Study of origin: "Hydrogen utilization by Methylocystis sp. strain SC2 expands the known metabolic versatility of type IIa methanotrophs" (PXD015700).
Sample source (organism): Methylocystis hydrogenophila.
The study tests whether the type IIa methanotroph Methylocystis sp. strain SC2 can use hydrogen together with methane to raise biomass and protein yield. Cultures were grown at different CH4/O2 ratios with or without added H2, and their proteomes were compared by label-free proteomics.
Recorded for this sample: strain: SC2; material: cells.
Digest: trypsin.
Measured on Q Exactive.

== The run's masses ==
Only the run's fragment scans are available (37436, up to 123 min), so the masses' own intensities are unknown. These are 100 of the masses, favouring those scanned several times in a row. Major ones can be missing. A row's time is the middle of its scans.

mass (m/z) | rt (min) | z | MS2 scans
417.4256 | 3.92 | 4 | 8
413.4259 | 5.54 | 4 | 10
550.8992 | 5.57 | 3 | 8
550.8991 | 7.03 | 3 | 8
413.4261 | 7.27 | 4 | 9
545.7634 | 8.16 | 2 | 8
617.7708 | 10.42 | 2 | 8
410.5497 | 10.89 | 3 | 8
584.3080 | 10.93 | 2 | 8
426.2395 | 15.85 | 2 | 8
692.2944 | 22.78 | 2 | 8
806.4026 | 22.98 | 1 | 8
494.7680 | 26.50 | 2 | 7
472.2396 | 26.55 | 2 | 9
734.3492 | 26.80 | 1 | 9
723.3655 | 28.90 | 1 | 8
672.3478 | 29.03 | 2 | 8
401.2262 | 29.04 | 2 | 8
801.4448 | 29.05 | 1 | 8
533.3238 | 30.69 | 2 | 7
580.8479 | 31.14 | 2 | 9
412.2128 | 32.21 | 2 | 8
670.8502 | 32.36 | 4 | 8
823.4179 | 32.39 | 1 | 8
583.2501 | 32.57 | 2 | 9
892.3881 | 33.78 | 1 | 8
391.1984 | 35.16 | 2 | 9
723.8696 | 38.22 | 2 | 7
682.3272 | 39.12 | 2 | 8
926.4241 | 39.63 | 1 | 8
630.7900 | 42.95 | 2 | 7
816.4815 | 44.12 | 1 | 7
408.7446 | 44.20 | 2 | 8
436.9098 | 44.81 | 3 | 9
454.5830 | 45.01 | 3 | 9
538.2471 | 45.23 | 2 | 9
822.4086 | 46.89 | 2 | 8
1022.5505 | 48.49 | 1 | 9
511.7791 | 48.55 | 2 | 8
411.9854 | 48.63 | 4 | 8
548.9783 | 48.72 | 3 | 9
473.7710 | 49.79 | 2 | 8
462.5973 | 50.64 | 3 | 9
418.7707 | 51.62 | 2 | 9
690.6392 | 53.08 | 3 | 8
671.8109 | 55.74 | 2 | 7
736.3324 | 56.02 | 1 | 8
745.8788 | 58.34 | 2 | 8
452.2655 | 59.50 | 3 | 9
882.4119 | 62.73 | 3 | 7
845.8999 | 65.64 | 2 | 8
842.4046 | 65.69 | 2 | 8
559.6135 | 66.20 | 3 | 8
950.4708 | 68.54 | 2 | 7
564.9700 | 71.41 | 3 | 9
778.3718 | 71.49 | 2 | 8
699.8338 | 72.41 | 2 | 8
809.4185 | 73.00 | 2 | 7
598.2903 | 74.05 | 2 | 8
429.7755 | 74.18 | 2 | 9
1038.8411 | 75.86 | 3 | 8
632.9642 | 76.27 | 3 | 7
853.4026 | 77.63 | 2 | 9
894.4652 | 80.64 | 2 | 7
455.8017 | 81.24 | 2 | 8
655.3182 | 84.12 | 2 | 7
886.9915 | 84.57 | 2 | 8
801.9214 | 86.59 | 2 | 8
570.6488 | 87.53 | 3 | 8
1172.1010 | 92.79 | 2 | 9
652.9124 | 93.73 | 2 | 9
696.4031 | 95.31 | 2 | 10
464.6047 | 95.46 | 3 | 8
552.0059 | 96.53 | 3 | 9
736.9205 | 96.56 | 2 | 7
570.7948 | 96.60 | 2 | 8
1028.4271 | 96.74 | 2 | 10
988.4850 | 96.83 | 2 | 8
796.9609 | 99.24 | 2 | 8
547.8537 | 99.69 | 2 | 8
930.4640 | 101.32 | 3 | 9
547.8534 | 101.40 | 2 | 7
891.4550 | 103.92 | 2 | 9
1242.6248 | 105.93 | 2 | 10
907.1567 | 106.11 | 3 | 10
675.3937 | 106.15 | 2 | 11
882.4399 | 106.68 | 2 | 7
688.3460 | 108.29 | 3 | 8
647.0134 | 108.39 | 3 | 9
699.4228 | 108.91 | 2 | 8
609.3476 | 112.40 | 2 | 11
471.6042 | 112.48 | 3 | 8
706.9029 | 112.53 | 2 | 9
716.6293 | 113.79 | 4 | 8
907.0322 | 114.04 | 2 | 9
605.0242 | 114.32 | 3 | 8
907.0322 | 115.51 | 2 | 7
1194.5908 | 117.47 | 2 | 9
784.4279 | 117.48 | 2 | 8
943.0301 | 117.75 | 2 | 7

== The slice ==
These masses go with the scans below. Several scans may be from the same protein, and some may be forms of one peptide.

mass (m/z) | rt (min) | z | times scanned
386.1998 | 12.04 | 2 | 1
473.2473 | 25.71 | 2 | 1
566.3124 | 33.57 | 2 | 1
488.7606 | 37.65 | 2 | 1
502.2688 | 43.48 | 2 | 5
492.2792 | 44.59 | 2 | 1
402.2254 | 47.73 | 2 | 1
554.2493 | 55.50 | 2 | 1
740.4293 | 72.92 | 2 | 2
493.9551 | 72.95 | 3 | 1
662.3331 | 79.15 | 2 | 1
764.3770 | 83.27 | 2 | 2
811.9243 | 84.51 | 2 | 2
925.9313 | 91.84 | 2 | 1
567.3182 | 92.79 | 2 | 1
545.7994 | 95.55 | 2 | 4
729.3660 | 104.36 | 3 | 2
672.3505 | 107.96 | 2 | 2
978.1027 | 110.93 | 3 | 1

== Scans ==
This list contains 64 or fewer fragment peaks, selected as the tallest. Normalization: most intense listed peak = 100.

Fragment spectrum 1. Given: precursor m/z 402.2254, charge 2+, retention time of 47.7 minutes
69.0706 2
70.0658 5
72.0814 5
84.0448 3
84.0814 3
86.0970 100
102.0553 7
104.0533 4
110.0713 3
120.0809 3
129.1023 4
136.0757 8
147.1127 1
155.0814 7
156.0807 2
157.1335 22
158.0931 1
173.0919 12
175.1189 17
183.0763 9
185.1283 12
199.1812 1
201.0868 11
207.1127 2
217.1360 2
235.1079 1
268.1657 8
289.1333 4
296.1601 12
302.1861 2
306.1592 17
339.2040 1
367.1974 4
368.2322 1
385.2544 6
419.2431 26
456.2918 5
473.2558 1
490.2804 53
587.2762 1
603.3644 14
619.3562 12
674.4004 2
Proposed peptides:
- EAIALMR | highly likely
From: Alpha/beta hydrolase (EHO51_03235, A0A3G8M4G7, Methylocystis rosea)
Assignments:
  84.0448 imm. E-18
  86.0970 imm. L/I
  102.0553 a1
  104.0533 imm. M
  157.1335 int(AI-28)
  158.0931 y1-17
  173.0919 a2
  175.1189 y1
  183.0763 b2-18
  185.1283 int(AI)
  201.0868 b2
  289.1333 y2-17
  296.1601 b3-18
  302.1861 y5^2+
  306.1592 y2
  367.1974 b4-18
  419.2431 y3
  473.2558 y4-17
  490.2804 y4
  603.3644 y5
  674.4004 y6

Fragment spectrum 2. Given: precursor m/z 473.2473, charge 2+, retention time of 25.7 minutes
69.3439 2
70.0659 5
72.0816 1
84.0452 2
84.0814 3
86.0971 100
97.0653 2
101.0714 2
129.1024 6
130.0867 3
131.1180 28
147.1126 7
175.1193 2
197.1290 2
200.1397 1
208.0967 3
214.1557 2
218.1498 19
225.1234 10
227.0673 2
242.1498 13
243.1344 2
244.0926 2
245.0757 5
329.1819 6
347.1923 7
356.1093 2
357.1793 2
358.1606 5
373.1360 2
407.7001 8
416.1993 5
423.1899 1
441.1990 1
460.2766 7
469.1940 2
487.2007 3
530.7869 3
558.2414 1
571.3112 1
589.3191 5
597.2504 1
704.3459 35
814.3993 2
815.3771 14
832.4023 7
Proposed peptides:
- LQDEIEAK | almost certain
From: Energy-dependent translational throttle protein EttA (ettA, A0A3G8M7Q9, Methylocystis rosea)
Assignments:
  84.0452 imm. E-18
  84.0814 imm. K-17
  86.0971 imm. L/I
  101.0714 imm. Q
  129.1024 y1-18
  130.0867 y1-17
  147.1126 y1
  200.1397 y2-18
  214.1557 a2
  218.1498 y2
  225.1234 b2-17
  227.0673 int(DE-18)
  242.1498 b2
  243.1344 int(EI)
  244.0926 int(QD)
  245.0757 int(DE)
  329.1819 a3
  347.1923 y3
  357.1793 b3
  358.1606 int(DEI)
  373.1360 int(QDE)
  407.7001 y7-18^2+
  460.2766 y4
  469.1940 b4-17
  487.2007 int(DEIE)
  571.3112 y5-18
  589.3191 y5
  704.3459 y6
  814.3993 y7-18
  815.3771 y7-17
  832.4023 y7

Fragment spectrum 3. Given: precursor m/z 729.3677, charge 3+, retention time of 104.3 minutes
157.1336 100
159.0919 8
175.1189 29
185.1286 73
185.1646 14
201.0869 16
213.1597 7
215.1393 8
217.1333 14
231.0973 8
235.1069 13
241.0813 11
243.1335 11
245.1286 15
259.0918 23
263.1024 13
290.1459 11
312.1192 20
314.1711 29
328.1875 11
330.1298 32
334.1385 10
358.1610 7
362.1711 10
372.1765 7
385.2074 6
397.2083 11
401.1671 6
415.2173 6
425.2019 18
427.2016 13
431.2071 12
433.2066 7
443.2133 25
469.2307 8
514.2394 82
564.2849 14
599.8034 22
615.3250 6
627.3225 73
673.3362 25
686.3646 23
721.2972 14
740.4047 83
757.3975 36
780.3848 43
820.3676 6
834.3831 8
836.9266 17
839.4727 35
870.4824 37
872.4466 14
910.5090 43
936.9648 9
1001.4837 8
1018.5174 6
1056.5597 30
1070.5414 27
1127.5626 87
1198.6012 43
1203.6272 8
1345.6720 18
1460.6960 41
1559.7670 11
Proposed peptides:
- ALEEALVDFAGC[Carbamidomethyl]AVIISHDR | almost certain
From: Energy-dependent translational throttle protein EttA (ettA, A0A3G8M7Q9, Methylocystis rosea)
Assignments:
  157.1336 a2
  175.1189 y1
  185.1286 b2
  185.1646 int(LV-28)
  201.0869 int(EA)
  213.1597 int(LV)
  215.1393 int(LE-28)
  231.0973 int(EE-28)
  235.1069 int(DF-28)
  241.0813 int(EE-18)
  243.1335 int(LE)
  259.0918 int(EE)
  263.1024 int(DF)
  290.1459 y2
  312.1192 int(EEA-18)
  314.1711 b3
  328.1875 int(LVD)
  330.1298 int(EEA)
  334.1385 int(DFA)
  362.1711 int(VDF)
  372.1765 int(LEE)
  415.2173 a4
  425.2019 b4-18
  427.2016 y3
  433.2066 int(VDFA)
  443.2133 b4
  514.2394 y4
  564.2849 y10^2+
  599.8034 y11^2+
  673.3362 y12^2+
  740.4047 y6
  780.3848 y14^2+
  836.9266 y15^2+
  839.4727 y7
  872.4466 y16^2+
  910.5090 y8
  936.9648 y17^2+
  1001.4837 y18^2+
  1070.5414 y9
  1127.5626 y10
  1198.6012 y11
  1345.6720 y12
  1460.6960 y13
  1559.7670 b15

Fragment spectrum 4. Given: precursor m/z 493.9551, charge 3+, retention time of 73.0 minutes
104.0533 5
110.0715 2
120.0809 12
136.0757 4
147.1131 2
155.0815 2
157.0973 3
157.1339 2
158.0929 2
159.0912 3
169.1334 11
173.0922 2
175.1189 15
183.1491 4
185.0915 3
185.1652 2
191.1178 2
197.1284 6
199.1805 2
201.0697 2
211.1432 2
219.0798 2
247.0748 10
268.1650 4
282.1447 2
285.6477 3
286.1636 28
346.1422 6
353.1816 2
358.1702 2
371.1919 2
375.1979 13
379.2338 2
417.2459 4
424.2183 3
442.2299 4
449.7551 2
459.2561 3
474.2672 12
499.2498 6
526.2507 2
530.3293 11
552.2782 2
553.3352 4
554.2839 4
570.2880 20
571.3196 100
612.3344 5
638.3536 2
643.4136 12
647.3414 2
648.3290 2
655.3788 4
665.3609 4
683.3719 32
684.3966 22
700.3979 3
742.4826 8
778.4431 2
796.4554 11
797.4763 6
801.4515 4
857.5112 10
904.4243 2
Proposed peptides:
- APTTAQIIIPVAER | almost certain
From: a variant or close relative of Energy-dependent translational throttle protein EttA (ettA, A0A3G8M7Q9, Methylocystis rosea)
Assignments:
  155.0815 int(TA-18)
  158.0929 y1-17
  169.1334 int(PV-28)
  173.0922 int(TA)
  175.1189 y1
  183.1491 int(IP-28)
  197.1284 int(PV)
  211.1432 int(IP)
  268.1650 int(PVA)
  286.1636 y5^2+
  353.1816 b4-18
  358.1702 y3-17
  371.1919 b4
  375.1979 y3
  424.2183 b5-18
  442.2299 b5
  474.2672 y4
  499.2498 int(PTTAQ)
  552.2782 b6-18
  570.2880 b6
  571.3196 y5
  612.3344 int(PTTAQI)
  655.3788 a7
  665.3609 b7-18
  683.3719 b7
  778.4431 b8-18
  796.4554 b8
Another precursor seems to contribute: MDVILLER, 2+, precursor 494.78. Ions: b2 247.0748, b3 346.1422, y3 417.2459, y4 530.3293, y5 643.4136, y6 742.4826, y7 857.5112

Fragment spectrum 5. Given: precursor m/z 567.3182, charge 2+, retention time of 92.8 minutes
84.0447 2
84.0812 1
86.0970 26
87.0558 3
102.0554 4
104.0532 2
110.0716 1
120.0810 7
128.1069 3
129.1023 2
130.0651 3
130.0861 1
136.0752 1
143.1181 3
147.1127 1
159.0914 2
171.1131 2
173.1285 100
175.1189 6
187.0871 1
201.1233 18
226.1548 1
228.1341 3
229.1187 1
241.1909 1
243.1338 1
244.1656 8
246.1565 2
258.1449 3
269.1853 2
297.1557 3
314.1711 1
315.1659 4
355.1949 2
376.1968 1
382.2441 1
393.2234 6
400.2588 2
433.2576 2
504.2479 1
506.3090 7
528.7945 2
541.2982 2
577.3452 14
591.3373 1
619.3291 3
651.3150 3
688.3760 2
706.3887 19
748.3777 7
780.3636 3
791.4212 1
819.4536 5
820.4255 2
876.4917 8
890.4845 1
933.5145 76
Proposed peptides:
- SIGGLEALFAR | almost certain
From: phosphoserine transaminase (F7D13_10825, A0ABX6EKQ0, Methylocystis rosea)
Assignments:
  84.0447 imm. E-18
  86.0970 imm. L/I
  102.0554 imm. E
  120.0810 imm. F
  143.1181 int(IG-28)
  171.1131 int(IG)
  173.1285 a2
  175.1189 y1
  201.1233 b2
  228.1341 int(IGG)
  243.1338 int(LE)
  246.1565 y2
  258.1449 b3
  297.1557 b4-18
  314.1711 int(LEA)
  315.1659 b4
  376.1968 y3-17
  393.2234 y3
  506.3090 y4
  577.3452 y5
  688.3760 y6-18
  706.3887 y6
  876.4917 y8
  933.5145 y9

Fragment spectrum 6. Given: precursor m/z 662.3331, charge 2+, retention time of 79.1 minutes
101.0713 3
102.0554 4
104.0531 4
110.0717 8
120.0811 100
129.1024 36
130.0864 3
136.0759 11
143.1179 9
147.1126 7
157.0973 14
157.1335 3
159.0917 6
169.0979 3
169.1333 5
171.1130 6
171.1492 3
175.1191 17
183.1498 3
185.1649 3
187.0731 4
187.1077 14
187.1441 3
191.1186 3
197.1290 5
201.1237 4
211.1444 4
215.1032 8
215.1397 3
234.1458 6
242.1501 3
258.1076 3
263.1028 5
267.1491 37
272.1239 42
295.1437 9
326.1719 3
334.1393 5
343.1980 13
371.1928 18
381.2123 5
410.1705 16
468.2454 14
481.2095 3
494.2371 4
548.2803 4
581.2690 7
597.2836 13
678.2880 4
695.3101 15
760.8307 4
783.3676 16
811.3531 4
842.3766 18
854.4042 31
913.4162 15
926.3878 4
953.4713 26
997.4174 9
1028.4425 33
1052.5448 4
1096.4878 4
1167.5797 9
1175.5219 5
Proposed peptides:
- GVDVVAWESFSK | almost certain
From: phosphoserine transaminase (F7D13_10825, A0ABX6EKQ0, Methylocystis rosea)
Assignments:
  102.0554 imm. E
  120.0811 imm. F
  129.1024 a2
  130.0864 y1-17
  143.1179 int(VA-28)
  147.1126 y1
  157.0973 b2
  159.0917 imm. W
  171.1130 int(VA)
  187.1077 int(VD-28)
  215.1032 int(VD)
  234.1458 y2
  272.1239 b3
  343.1980 a4
  371.1928 b4
  381.2123 y3
  468.2454 y4
  597.2836 y5
  783.3676 y6
  854.4042 y7
  953.4713 y8
  1052.5448 y9
  1167.5797 y10

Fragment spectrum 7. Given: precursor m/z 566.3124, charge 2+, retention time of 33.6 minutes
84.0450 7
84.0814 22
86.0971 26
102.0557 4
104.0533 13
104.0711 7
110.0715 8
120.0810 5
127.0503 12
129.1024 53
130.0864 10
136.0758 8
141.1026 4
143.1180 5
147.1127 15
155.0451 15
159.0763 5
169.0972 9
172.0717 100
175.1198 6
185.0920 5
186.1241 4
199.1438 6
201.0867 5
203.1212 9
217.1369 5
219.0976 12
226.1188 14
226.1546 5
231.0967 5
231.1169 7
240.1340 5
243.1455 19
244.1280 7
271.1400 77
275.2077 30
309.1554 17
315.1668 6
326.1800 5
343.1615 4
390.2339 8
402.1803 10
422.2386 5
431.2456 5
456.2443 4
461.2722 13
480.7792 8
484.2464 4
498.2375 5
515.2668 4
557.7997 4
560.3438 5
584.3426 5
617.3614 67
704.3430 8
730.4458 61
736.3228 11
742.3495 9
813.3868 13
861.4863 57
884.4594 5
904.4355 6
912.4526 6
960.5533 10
Proposed peptides:
- GNVMLGVADKK | almost certain
From: Energy-dependent translational throttle protein EttA (ettA, A0A3G8M7Q9, Methylocystis rosea)
Assignments:
  84.0814 imm. K-17
  86.0971 imm. L/I
  104.0533 imm. M
  129.1024 y1-18
  130.0864 y1-17
  147.1127 y1
  155.0451 b2-17
  172.0717 b2
  203.1212 int(VM-28)
  231.1169 int(VM)
  243.1455 a3
  244.1280 int(DK)
  271.1400 b3
  275.2077 y2
  315.1668 int(ADK)
  343.1615 int(GVAD)
  390.2339 y3
  402.1803 b4
  422.2386 y8-18^2+
  431.2456 y8^2+
  461.2722 y4
  480.7792 y9^2+
  498.2375 b5-17
  515.2668 b5
  557.7997 precursor-17^2+
  560.3438 y5
  617.3614 y6
  730.4458 y7
  861.4863 y8
  960.5533 y9

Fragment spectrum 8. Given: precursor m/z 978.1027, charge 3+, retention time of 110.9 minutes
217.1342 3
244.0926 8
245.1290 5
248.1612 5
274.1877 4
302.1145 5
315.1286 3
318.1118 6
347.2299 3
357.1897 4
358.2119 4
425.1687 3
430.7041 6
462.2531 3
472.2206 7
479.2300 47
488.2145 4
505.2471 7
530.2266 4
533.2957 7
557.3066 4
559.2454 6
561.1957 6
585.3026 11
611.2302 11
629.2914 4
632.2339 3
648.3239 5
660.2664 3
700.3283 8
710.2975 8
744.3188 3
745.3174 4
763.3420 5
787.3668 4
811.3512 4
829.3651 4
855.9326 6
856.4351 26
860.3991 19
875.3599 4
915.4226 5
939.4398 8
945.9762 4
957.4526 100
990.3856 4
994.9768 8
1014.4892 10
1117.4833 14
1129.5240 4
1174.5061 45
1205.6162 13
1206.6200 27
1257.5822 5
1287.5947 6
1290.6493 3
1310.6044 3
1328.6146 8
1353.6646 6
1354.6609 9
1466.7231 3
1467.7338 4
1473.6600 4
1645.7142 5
Proposed peptides:
- GLWDLDSQVDQAMDALGC[Carbamidomethyl]PPDDADVTK | almost certain
From: Energy-dependent translational throttle protein EttA (ettA, A0A3G8M7Q9, Methylocystis rosea)
Assignments:
  244.0926 int(DQ)
  248.1612 y2
  302.1145 int(WD)
  315.1286 int(DQA)
  318.1118 int(AMD)
  347.2299 y3
  357.1897 b3
  425.1687 int(PPDD)
  430.7041 y8^2+
  462.2531 y4
  472.2206 b4
  479.2300 y9^2+
  530.2266 int(WDLD)
  533.2957 y5
  557.3066 a5
  559.2454 y10^2+
  585.3026 b5
  611.2302 int(PPDDAD)
  648.3239 y6
  700.3283 b6
  763.3420 y7
  787.3668 b7
  829.3651 y16-18^2+
  860.3991 y8
  915.4226 b8
  939.4398 y9-18
  957.4526 y9
  1014.4892 b9
  1117.4833 y10
  1129.5240 b10
  1174.5061 y11
  1257.5822 b11
  1287.5947 y12
  1310.6044 b12-18
  1328.6146 b12
  1473.6600 y14
  1645.7142 b15

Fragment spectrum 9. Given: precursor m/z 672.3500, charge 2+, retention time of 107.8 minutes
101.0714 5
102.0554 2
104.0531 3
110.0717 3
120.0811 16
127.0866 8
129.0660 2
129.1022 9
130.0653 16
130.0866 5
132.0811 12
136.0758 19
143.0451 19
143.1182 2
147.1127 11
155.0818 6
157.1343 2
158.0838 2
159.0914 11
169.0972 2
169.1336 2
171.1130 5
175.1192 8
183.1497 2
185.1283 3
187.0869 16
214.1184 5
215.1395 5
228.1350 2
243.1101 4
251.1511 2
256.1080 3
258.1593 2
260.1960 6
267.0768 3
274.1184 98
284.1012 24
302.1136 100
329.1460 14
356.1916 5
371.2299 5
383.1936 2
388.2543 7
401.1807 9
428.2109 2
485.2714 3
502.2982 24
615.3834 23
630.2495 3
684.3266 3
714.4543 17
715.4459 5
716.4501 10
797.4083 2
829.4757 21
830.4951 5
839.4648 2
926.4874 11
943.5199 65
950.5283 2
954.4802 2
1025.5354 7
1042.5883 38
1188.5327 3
Proposed peptides:
- DWVNDVLNQLK | almost certain
From: phosphoserine transaminase (F7D13_10825, A0ABX6EKQ0, Methylocystis rosea)
Assignments:
  101.0714 imm. Q
  129.1022 y1-18
  130.0866 y1-17
  147.1127 y1
  159.0914 imm. W
  214.1184 int(VN)
  228.1350 int(LN)
  243.1101 int(NQ)
  260.1960 y2
  274.1184 a2
  284.1012 b2-18
  302.1136 b2
  329.1460 int(VND)
  356.1916 int(LNQ)
  371.2299 y3-17
  388.2543 y3
  401.1807 b3
  428.2109 int(VNDV)
  485.2714 y4-17
  502.2982 y4
  615.3834 y5
  630.2495 b5
  714.4543 y6
  829.4757 y7
  926.4874 y8-17
  943.5199 y8
  1042.5883 y9

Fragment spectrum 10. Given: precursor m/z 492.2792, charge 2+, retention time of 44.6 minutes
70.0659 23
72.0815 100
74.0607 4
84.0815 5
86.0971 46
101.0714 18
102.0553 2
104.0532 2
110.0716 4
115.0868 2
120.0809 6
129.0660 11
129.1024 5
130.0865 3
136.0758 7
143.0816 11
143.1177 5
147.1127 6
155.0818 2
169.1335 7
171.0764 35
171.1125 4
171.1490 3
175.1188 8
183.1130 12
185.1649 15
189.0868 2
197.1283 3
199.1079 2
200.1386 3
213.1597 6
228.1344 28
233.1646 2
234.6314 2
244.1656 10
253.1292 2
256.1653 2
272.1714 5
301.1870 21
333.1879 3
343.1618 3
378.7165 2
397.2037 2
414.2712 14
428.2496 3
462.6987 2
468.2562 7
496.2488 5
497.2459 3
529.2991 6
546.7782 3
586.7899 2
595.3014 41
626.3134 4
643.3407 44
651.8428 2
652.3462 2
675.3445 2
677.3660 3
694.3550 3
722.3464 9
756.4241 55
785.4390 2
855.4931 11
Proposed peptides:
- GAVLNDIGPK | almost certain
From: Alpha/beta hydrolase (EHO51_03235, A0A3G8M4G7, Methylocystis rosea)
Assignments:
  70.0659 imm. P
  72.0815 imm. V
  84.0815 imm. K-17
  86.0971 imm. L/I
  101.0714 a2
  129.0660 b2
  129.1024 y1-18
  130.0865 y1-17
  143.1177 int(AV-28)
  147.1127 y1
  155.0818 int(GP)
  171.1125 int(AV)
  185.1649 int(VL-28)
  200.1386 a3
  213.1597 int(VL)
  228.1344 b3
  244.1656 y2
  301.1870 y3
  343.1618 int(LND)
  378.7165 y7^2+
  414.2712 y4
  428.2496 y8^2+
  529.2991 y5
  626.3134 y6-17
  643.3407 y6
  756.4241 y7
  855.4931 y8

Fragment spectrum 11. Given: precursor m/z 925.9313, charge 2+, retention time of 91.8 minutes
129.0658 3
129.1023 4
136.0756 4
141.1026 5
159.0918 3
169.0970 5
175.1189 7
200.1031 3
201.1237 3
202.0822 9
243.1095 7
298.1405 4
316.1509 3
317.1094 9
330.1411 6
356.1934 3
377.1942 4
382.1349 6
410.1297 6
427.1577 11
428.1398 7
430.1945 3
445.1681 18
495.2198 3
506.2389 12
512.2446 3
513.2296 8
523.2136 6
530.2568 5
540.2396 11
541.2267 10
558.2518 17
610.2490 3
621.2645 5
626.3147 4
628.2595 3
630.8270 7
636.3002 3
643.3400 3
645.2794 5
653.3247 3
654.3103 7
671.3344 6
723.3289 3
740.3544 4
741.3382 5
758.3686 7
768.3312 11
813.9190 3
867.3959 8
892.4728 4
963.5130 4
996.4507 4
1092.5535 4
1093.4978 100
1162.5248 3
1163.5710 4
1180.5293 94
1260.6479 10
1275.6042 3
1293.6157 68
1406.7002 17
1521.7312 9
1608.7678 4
Proposed peptides:
- GANSDILSPEVFDEMAR | almost certain
From: Alpha/beta hydrolase (EHO51_03235, A0A3G8M4G7, Methylocystis rosea)
Assignments:
  129.0658 b2
  175.1189 y1
  201.1237 int(LS)
  202.0822 int(NS)
  243.1095 b3
  298.1405 int(SDI-18)
  316.1509 int(SDI)
  317.1094 int(NSD)
  330.1411 b4
  377.1942 y3
  427.1577 b5-18
  428.1398 b5-17
  430.1945 int(NSDI)
  445.1681 b5
  506.2389 y4
  530.2568 a6
  540.2396 b6-18
  541.2267 b6-17
  558.2518 b6
  621.2645 y5
  643.3400 a7
  653.3247 b7-18
  654.3103 b7-17
  671.3344 b7
  740.3544 b8-18
  741.3382 b8-17
  758.3686 b8
  768.3312 y6
  867.3959 y7
  996.4507 y8
  1093.4978 y9
  1162.5248 y10-18
  1180.5293 y10
  1275.6042 y11-18
  1293.6157 y11
  1406.7002 y12
  1521.7312 y13
  1608.7678 y14

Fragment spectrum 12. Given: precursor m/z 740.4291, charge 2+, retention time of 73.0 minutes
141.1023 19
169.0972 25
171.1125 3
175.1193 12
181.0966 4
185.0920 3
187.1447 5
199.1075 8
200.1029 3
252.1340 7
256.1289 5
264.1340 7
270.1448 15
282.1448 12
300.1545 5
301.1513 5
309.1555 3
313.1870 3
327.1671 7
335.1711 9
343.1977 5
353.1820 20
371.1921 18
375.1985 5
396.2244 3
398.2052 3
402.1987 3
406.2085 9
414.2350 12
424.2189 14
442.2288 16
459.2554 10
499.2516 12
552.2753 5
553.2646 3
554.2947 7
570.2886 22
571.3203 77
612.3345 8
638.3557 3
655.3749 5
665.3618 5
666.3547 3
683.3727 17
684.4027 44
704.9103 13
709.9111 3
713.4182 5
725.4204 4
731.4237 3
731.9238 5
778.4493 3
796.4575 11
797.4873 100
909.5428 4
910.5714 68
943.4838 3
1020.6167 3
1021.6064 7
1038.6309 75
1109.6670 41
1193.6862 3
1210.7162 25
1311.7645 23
The same neutral mass as scan 4, at another charge and at about the same time. Shared peaks include that scan's b4, b5, b6, b7, b8, y1, y3 and y5.
Proposed peptides:
- APTTAQIIIPVAER | almost certain
From: a variant or close relative of Energy-dependent translational throttle protein EttA (ettA, A0A3G8M7Q9, Methylocystis rosea)
Assignments:
  141.1023 a2
  169.0972 b2
  171.1125 int(VA)
  175.1193 y1
  181.0966 int(PT-18)
  199.1075 int(PT)
  200.1029 int(AQ)
  252.1340 b3-18
  270.1448 b3
  282.1448 int(PTT-18)
  300.1545 int(PTT)
  301.1513 int(TAQ)
  313.1870 int(AQI)
  343.1977 a4
  353.1820 b4-18
  371.1921 b4
  375.1985 y3
  402.1987 int(TTAQ)
  414.2350 a5
  424.2189 b5-18
  442.2288 b5
  499.2516 int(PTTAQ)
  552.2753 b6-18
  553.2646 b6-17
  554.2947 y5-17
  570.2886 b6
  571.3203 y5
  612.3345 int(PTTAQI)
  655.3749 a7
  665.3618 b7-18
  683.3727 b7
  684.4027 y6
  704.9103 y13^2+
  731.4237 precursor-18^2+
  731.9238 precursor-17^2+
  778.4493 b8-18
  796.4575 b8
  797.4873 y7
  909.5428 b9
  910.5714 y8
  1020.6167 y9-18
  1021.6064 y9-17
  1038.6309 y9
  1109.6670 y10
  1193.6862 y11-17
  1210.7162 y11
  1311.7645 y12

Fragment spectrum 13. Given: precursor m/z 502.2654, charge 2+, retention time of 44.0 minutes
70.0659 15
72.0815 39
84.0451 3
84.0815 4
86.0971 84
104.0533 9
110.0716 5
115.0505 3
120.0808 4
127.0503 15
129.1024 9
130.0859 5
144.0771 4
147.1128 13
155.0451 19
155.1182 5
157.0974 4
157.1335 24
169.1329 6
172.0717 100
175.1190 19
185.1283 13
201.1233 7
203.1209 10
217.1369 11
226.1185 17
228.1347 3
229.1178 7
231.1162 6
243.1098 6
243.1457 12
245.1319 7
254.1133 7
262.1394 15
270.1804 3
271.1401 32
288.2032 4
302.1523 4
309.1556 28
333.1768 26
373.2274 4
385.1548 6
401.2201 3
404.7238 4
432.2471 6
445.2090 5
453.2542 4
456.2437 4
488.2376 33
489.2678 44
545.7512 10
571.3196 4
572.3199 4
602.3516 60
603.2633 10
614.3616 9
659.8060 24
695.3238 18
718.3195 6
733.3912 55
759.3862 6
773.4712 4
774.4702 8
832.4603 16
Relative to scan 7, this peptide measures about 128.09 Da lighter. Recurring here: that scan's b2, b3 and y1. Shifted by that mass: scan 7's y3 to 262.1394 (y2 here), y4 to 333.1768 (y3 here), y5 to 432.2471 (y4 here), y6 to 489.2678 (y5 here), y7 to 602.3516 (y6 here).
Proposed peptides:
- GNVMLGVADK | almost certain
From: Energy-dependent translational throttle protein EttA (ettA, A0A3G8M7Q9, Methylocystis rosea)
Assignments:
  72.0815 imm. V
  84.0815 imm. K-17
  86.0971 imm. L/I
  104.0533 imm. M
  129.1024 y1-18
  130.0859 y1-17
  144.0771 a2
  147.1128 y1
  155.0451 b2-17
  157.0974 int(GV)
  172.0717 b2
  203.1209 int(VM-28)
  217.1369 int(ML-28)
  228.1347 int(GVA)
  231.1162 int(VM)
  243.1457 a3
  245.1319 int(ML)
  254.1133 b3-17
  262.1394 y2
  270.1804 int(LGV)
  271.1401 b3
  302.1523 int(MLG)
  333.1768 y3
  385.1548 b4-17
  401.2201 int(VMLG)
  432.2471 y4
  489.2678 y5
  602.3516 y6
  733.3912 y7
  832.4603 y8

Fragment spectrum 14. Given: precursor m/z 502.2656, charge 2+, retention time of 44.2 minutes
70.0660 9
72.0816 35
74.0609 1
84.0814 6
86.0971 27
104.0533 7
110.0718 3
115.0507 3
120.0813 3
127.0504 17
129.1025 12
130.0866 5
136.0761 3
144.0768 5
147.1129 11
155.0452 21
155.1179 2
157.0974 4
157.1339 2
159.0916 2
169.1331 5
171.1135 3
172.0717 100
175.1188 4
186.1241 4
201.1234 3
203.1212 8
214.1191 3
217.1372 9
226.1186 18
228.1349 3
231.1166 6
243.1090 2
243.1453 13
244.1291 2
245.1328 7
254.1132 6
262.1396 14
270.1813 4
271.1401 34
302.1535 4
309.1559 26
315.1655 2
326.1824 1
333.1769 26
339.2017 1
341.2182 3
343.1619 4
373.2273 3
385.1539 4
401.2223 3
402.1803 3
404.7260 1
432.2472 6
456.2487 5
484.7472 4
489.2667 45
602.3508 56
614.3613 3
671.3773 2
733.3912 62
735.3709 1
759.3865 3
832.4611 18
Same precursor as scan 13 and at about the same time. The peaks in common include scan 13's y1, y2, y3, y4, y5, y6, y7 and y8.
Proposed peptides:
- GNVMLGVADK | almost certain
From: Energy-dependent translational throttle protein EttA (ettA, A0A3G8M7Q9, Methylocystis rosea)
Assignments:
  72.0816 imm. V
  84.0814 imm. K-17
  86.0971 imm. L/I
  104.0533 imm. M
  129.1025 y1-18
  130.0866 y1-17
  144.0768 a2
  147.1129 y1
  155.0452 b2-17
  157.0974 int(GV)
  171.1135 int(LG)
  172.0717 b2
  186.1241 int(NV-28)
  203.1212 int(VM-28)
  214.1191 int(NV)
  217.1372 int(ML-28)
  228.1349 int(GVA)
  231.1166 int(VM)
  243.1453 a3
  244.1291 y2-18
  245.1328 int(ML)
  254.1132 b3-17
  262.1396 y2
  270.1813 int(LGV)
  271.1401 b3
  302.1535 int(MLG)
  315.1655 y3-18
  333.1769 y3
  341.2182 int(LGVA)
  343.1619 int(GVAD)
  385.1539 b4-17
  401.2223 int(VMLG)
  402.1803 b4
  432.2472 y4
  489.2667 y5
  602.3508 y6
  733.3912 y7
  832.4611 y8

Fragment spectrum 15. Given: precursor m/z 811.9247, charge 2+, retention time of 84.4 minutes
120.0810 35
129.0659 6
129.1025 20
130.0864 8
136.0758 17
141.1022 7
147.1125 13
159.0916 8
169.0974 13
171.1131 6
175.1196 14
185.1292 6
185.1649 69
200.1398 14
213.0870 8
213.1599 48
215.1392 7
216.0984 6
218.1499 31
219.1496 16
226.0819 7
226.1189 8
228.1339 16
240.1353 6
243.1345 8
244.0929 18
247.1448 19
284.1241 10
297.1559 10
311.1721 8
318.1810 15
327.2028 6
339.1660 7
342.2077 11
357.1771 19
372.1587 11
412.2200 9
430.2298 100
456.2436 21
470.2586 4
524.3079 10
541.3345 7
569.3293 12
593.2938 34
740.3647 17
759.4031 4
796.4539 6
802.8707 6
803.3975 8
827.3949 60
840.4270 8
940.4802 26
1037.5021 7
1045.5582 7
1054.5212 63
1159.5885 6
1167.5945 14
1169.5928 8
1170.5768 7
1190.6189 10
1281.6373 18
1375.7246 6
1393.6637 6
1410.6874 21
Proposed peptides:
- VLENINLSFYPDAK | almost certain
From: Energy-dependent translational throttle protein EttA (ettA, A0A3G8M7Q9, Methylocystis rosea)
Assignments:
  120.0810 imm. F
  129.1025 y1-18
  130.0864 y1-17
  136.0758 imm. Y
  147.1125 y1
  185.1649 a2
  200.1398 y2-18
  213.0870 int(PD)
  213.1599 b2
  215.1392 int(LE-28)
  216.0984 int(EN-28)
  218.1499 y2
  226.0819 int(EN-18)
  228.1339 int(NI)
  243.1345 int(LE)
  244.0929 int(EN)
  284.1241 int(PDA)
  339.1660 int(LEN-18)
  342.2077 b3
  357.1771 int(LEN)
  412.2200 y4-18
  430.2298 y4
  456.2436 b4
  470.2586 int(LENI)
  541.3345 a5
  569.3293 b5
  593.2938 y5
  740.3647 y6
  796.4539 b7
  827.3949 y7
  940.4802 y8
  1037.5021 y9-17
  1054.5212 y9
  1167.5945 y10
  1281.6373 y11
  1393.6637 y12-17
  1410.6874 y12

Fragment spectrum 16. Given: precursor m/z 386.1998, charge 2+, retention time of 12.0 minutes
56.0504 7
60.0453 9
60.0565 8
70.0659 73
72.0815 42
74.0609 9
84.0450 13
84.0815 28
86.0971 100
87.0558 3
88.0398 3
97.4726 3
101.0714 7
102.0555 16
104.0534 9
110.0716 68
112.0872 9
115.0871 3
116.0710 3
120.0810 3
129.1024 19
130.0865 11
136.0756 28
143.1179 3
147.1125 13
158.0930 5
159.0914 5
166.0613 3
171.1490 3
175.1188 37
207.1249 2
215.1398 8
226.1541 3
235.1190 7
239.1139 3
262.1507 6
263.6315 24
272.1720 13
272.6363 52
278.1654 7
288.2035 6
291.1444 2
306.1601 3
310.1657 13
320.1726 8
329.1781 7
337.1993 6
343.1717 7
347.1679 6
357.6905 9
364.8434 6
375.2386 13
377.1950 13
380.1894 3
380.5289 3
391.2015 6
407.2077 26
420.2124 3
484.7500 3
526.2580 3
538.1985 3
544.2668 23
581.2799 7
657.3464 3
Proposed peptides:
- GGLHTMR | almost certain
From: Alpha/beta hydrolase (EHO51_03235, A0A3G8M4G7, Methylocystis rosea)
Assignments:
  74.0609 imm. T
  86.0971 imm. L/I
  87.0558 a2
  104.0534 imm. M
  110.0716 imm. H
  112.0872 imm. R-17
  158.0930 y1-17
  175.1188 y1
  239.1139 int(HT)
  263.6315 y4-18^2+
  272.6363 y4^2+
  306.1601 y2
  320.1726 y5-18^2+
  329.1781 y5^2+
  357.6905 y6^2+
  377.1950 precursor-18^2+
  407.2077 y3
  526.2580 y4-18
  544.2668 y4
  657.3464 y5

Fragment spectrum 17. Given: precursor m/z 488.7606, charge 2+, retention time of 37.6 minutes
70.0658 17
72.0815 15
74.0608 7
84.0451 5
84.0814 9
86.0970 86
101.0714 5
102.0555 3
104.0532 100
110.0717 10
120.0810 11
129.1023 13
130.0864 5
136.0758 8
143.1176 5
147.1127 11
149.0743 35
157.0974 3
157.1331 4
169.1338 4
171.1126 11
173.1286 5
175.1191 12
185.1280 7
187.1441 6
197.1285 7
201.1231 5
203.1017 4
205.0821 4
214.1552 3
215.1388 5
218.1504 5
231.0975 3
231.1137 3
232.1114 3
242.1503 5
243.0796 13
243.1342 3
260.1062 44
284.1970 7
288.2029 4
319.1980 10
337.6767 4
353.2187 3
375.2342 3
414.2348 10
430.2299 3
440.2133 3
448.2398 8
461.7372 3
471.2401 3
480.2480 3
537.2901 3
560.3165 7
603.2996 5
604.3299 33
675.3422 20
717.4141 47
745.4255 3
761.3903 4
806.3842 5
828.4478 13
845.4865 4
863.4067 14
Proposed peptides:
- MQIGVETAK | almost certain
From: Response regulator (F7D13_07650, A0ABX6EJ78, Methylocystis rosea)
Assignments:
  72.0815 imm. V
  74.0608 imm. T
  84.0451 imm. E-18
  84.0814 imm. K-17
  86.0970 imm. L/I
  101.0714 imm. Q
  102.0555 imm. E
  104.0532 imm. M
  129.1023 y1-18
  130.0864 y1-17
  143.1176 int(IG-28)
  147.1127 y1
  157.0974 int(GV)
  171.1126 int(IG)
  201.1231 y2-17
  203.1017 int(ET-28)
  214.1552 int(QI-28)
  218.1504 y2
  231.0975 int(ET)
  232.1114 a2
  242.1503 int(QI)
  243.0796 b2-17
  260.1062 b2
  319.1980 y3
  414.2348 y8-18^2+
  430.2299 y4-18
  448.2398 y4
  480.2480 precursor-17^2+
  604.3299 y6
  717.4141 y7
  828.4478 y8-17

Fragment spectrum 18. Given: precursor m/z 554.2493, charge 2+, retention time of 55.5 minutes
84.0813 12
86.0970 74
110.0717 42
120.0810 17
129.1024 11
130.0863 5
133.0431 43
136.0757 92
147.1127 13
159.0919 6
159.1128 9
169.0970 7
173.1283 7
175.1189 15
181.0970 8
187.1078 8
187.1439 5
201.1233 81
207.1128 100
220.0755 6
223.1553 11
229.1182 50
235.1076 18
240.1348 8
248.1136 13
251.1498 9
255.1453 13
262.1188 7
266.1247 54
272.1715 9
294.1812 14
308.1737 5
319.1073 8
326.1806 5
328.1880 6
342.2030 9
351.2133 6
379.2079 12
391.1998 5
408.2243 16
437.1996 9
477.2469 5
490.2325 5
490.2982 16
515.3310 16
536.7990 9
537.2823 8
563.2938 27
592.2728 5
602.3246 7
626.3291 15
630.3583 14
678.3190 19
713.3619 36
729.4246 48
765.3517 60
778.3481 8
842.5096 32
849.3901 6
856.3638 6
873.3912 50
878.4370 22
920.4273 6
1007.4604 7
Proposed peptides:
- AYC[Carbamidomethyl]SAFNFK | almost certain
From: Energy-dependent translational throttle protein EttA (ettA, A0A3G8M7Q9, Methylocystis rosea)
Assignments:
  84.0813 imm. K-17
  120.0810 imm. F
  129.1024 y1-18
  130.0863 y1-17
  133.0431 imm. C(cam)
  136.0757 imm. Y
  147.1127 y1
  207.1128 a2
  235.1076 b2
  294.1812 y2
  319.1073 int(C[Carbamidomethyl]SA)
  391.1998 y3-17
  408.2243 y3
  437.1996 y7^2+
  537.2823 y4-18
  626.3291 y5
  713.3619 y6
  856.3638 y7-17
  873.3912 y7

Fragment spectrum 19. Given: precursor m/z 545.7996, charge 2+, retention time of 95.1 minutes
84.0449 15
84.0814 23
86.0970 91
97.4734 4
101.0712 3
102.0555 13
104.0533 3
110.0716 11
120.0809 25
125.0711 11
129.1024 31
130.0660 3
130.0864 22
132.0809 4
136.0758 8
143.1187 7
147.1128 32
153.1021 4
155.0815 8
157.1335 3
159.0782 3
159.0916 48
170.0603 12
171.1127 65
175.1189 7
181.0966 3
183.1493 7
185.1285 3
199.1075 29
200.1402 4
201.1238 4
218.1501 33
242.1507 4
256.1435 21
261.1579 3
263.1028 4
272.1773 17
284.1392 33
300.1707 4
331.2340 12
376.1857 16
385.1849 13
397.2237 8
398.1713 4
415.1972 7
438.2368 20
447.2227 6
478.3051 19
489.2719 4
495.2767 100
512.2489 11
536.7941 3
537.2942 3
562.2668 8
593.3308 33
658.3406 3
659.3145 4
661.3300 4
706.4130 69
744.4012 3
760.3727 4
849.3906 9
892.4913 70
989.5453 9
Proposed peptides:
- TPWIDFLAK | almost certain
From: phosphoserine transaminase (F7D13_10825, A0ABX6EKQ0, Methylocystis rosea)
Assignments:
  84.0814 imm. K-17
  86.0970 imm. L/I
  120.0809 imm. F
  129.1024 y1-18
  130.0864 y1-17
  147.1128 y1
  157.1335 int(LA-28)
  159.0916 imm. W
  171.1127 a2
  181.0966 b2-18
  185.1285 int(LA)
  199.1075 b2
  200.1402 y2-18
  201.1238 y2-17
  218.1501 y2
  256.1435 int(PW-28)
  261.1579 int(FL)
  263.1028 int(DF)
  272.1773 int(WI-28)
  284.1392 int(PW)
  300.1707 int(WI)
  331.2340 y3
  376.1857 int(IDF)
  385.1849 b3
  397.2237 int(PWI)
  415.1972 int(WID)
  438.2368 y7-17^2+
  447.2227 int(DFLA)
  478.3051 y4
  489.2719 int(IDFL)
  495.2767 y8^2+
  512.2489 int(PWID)
  536.7941 precursor-18^2+
  537.2942 precursor-18^2+ M+1
  562.2668 int(WIDF)
  593.3308 y5
  659.3145 int(PWIDF)
  706.4130 y6
  760.3727 b6
  892.4913 y7
  989.5453 y8

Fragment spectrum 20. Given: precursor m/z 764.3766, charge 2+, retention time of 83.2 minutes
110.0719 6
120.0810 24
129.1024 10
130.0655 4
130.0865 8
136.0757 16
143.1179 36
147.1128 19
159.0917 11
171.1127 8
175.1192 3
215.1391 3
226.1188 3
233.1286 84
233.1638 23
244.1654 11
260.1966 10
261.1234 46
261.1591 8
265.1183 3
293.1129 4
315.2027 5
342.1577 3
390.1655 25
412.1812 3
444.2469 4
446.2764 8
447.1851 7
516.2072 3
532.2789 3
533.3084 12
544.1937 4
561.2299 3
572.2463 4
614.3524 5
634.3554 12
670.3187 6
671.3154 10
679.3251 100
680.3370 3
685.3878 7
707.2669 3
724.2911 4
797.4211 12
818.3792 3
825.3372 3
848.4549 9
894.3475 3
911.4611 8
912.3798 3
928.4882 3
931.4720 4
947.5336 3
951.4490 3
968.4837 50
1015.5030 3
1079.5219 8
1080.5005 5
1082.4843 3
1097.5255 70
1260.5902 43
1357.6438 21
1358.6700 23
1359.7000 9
Proposed peptides:
- GIPYEGNYTSWLK | almost certain
From: Energy-dependent translational throttle protein EttA (ettA, A0A3G8M7Q9, Methylocystis rosea)
Assignments:
  129.1024 y1-18
  130.0865 y1-17
  136.0757 imm. Y
  143.1179 a2
  147.1128 y1
  159.0917 imm. W
  171.1127 b2
  233.1286 int(PY-28)
  260.1966 y2
  261.1234 int(PY)
  265.1183 int(YT)
  293.1129 int(YE)
  390.1655 int(PYE)
  446.2764 y3
  447.1851 int(PYEG)
  533.3084 y4
  561.2299 int(PYEGN)
  634.3554 y5
  670.3187 y11-18^2+
  679.3251 y11^2+
  724.2911 int(PYEGNY)
  797.4211 y6
  911.4611 y7
  951.4490 y8-17
  968.4837 y8
  1079.5219 y9-18
  1080.5005 y9-17
  1082.4843 b10
  1097.5255 y9
  1260.5902 y10
  1357.6438 y11
Another precursor seems to contribute: LFTEGFHVPQGEVYAAVEAPK, 3+, precursor 763.72. Ions: y2 244.1654, b2 261.1591, y3 315.2027, y4 444.2469, y6 614.3524, y7 685.3878, y8 848.4549, b8 931.4720

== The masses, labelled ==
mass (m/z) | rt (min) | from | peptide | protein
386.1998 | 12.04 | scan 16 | GGLHTMR | Alpha/beta hydrolase (A0A3G8M4G7)
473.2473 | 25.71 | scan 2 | LQDEIEAK | ettA
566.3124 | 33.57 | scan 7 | GNVMLGVADKK | ettA
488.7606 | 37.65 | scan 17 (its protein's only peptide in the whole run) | MQIGVETAK | Response regulator (A0ABX6EJ78) (rests on one peptide)
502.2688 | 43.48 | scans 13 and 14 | GNVMLGVADK | ettA
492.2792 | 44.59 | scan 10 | GAVLNDIGPK | Alpha/beta hydrolase (A0A3G8M4G7)
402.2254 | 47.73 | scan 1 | EAIALMR | Alpha/beta hydrolase (A0A3G8M4G7)
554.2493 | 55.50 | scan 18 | AYC[Carbamidomethyl]SAFNFK | ettA
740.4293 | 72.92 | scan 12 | APTTAQIIIPVAER | a variant or close relative of ettA
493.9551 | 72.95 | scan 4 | APTTAQIIIPVAER | a variant or close relative of ettA
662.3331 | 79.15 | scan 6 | GVDVVAWESFSK | phosphoserine transaminase (A0ABX6EKQ0)
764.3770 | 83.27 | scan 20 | GIPYEGNYTSWLK | ettA
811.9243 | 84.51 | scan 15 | VLENINLSFYPDAK | ettA
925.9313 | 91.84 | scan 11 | GANSDILSPEVFDEMAR | Alpha/beta hydrolase (A0A3G8M4G7)
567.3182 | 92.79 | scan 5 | SIGGLEALFAR | phosphoserine transaminase (A0ABX6EKQ0)
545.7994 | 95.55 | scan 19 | TPWIDFLAK | phosphoserine transaminase (A0ABX6EKQ0)
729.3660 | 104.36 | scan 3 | ALEEALVDFAGC[Carbamidomethyl]AVIISHDR | ettA
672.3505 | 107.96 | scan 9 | DWVNDVLNQLK | phosphoserine transaminase (A0ABX6EKQ0)
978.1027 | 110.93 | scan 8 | GLWDLDSQVDQAMDALGC[Carbamidomethyl]PPDDADVTK | ettA

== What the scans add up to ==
- Scans 1, 10, 11 and 16: 4 peptides of Alpha/beta hydrolase (EHO51_03235, A0A3G8M4G7, Methylocystis rosea). These scans cover residues 173-179, 190-199, 223-229 and 300-316 of its 352 residues.
- Scans 2, 3, 4, 7, 8, 12, 13, 14, 15, 18 and 20: 9 peptides of Energy-dependent translational throttle protein EttA (ettA, A0A3G8M7Q9, Methylocystis rosea) or of its close relatives.
- Scans 5, 6, 9 and 19: 4 peptides of phosphoserine transaminase (F7D13_10825, A0ABX6EKQ0, Methylocystis rosea). These scans cover residues 95-117, 269-279 and 294-302 of its 393 residues.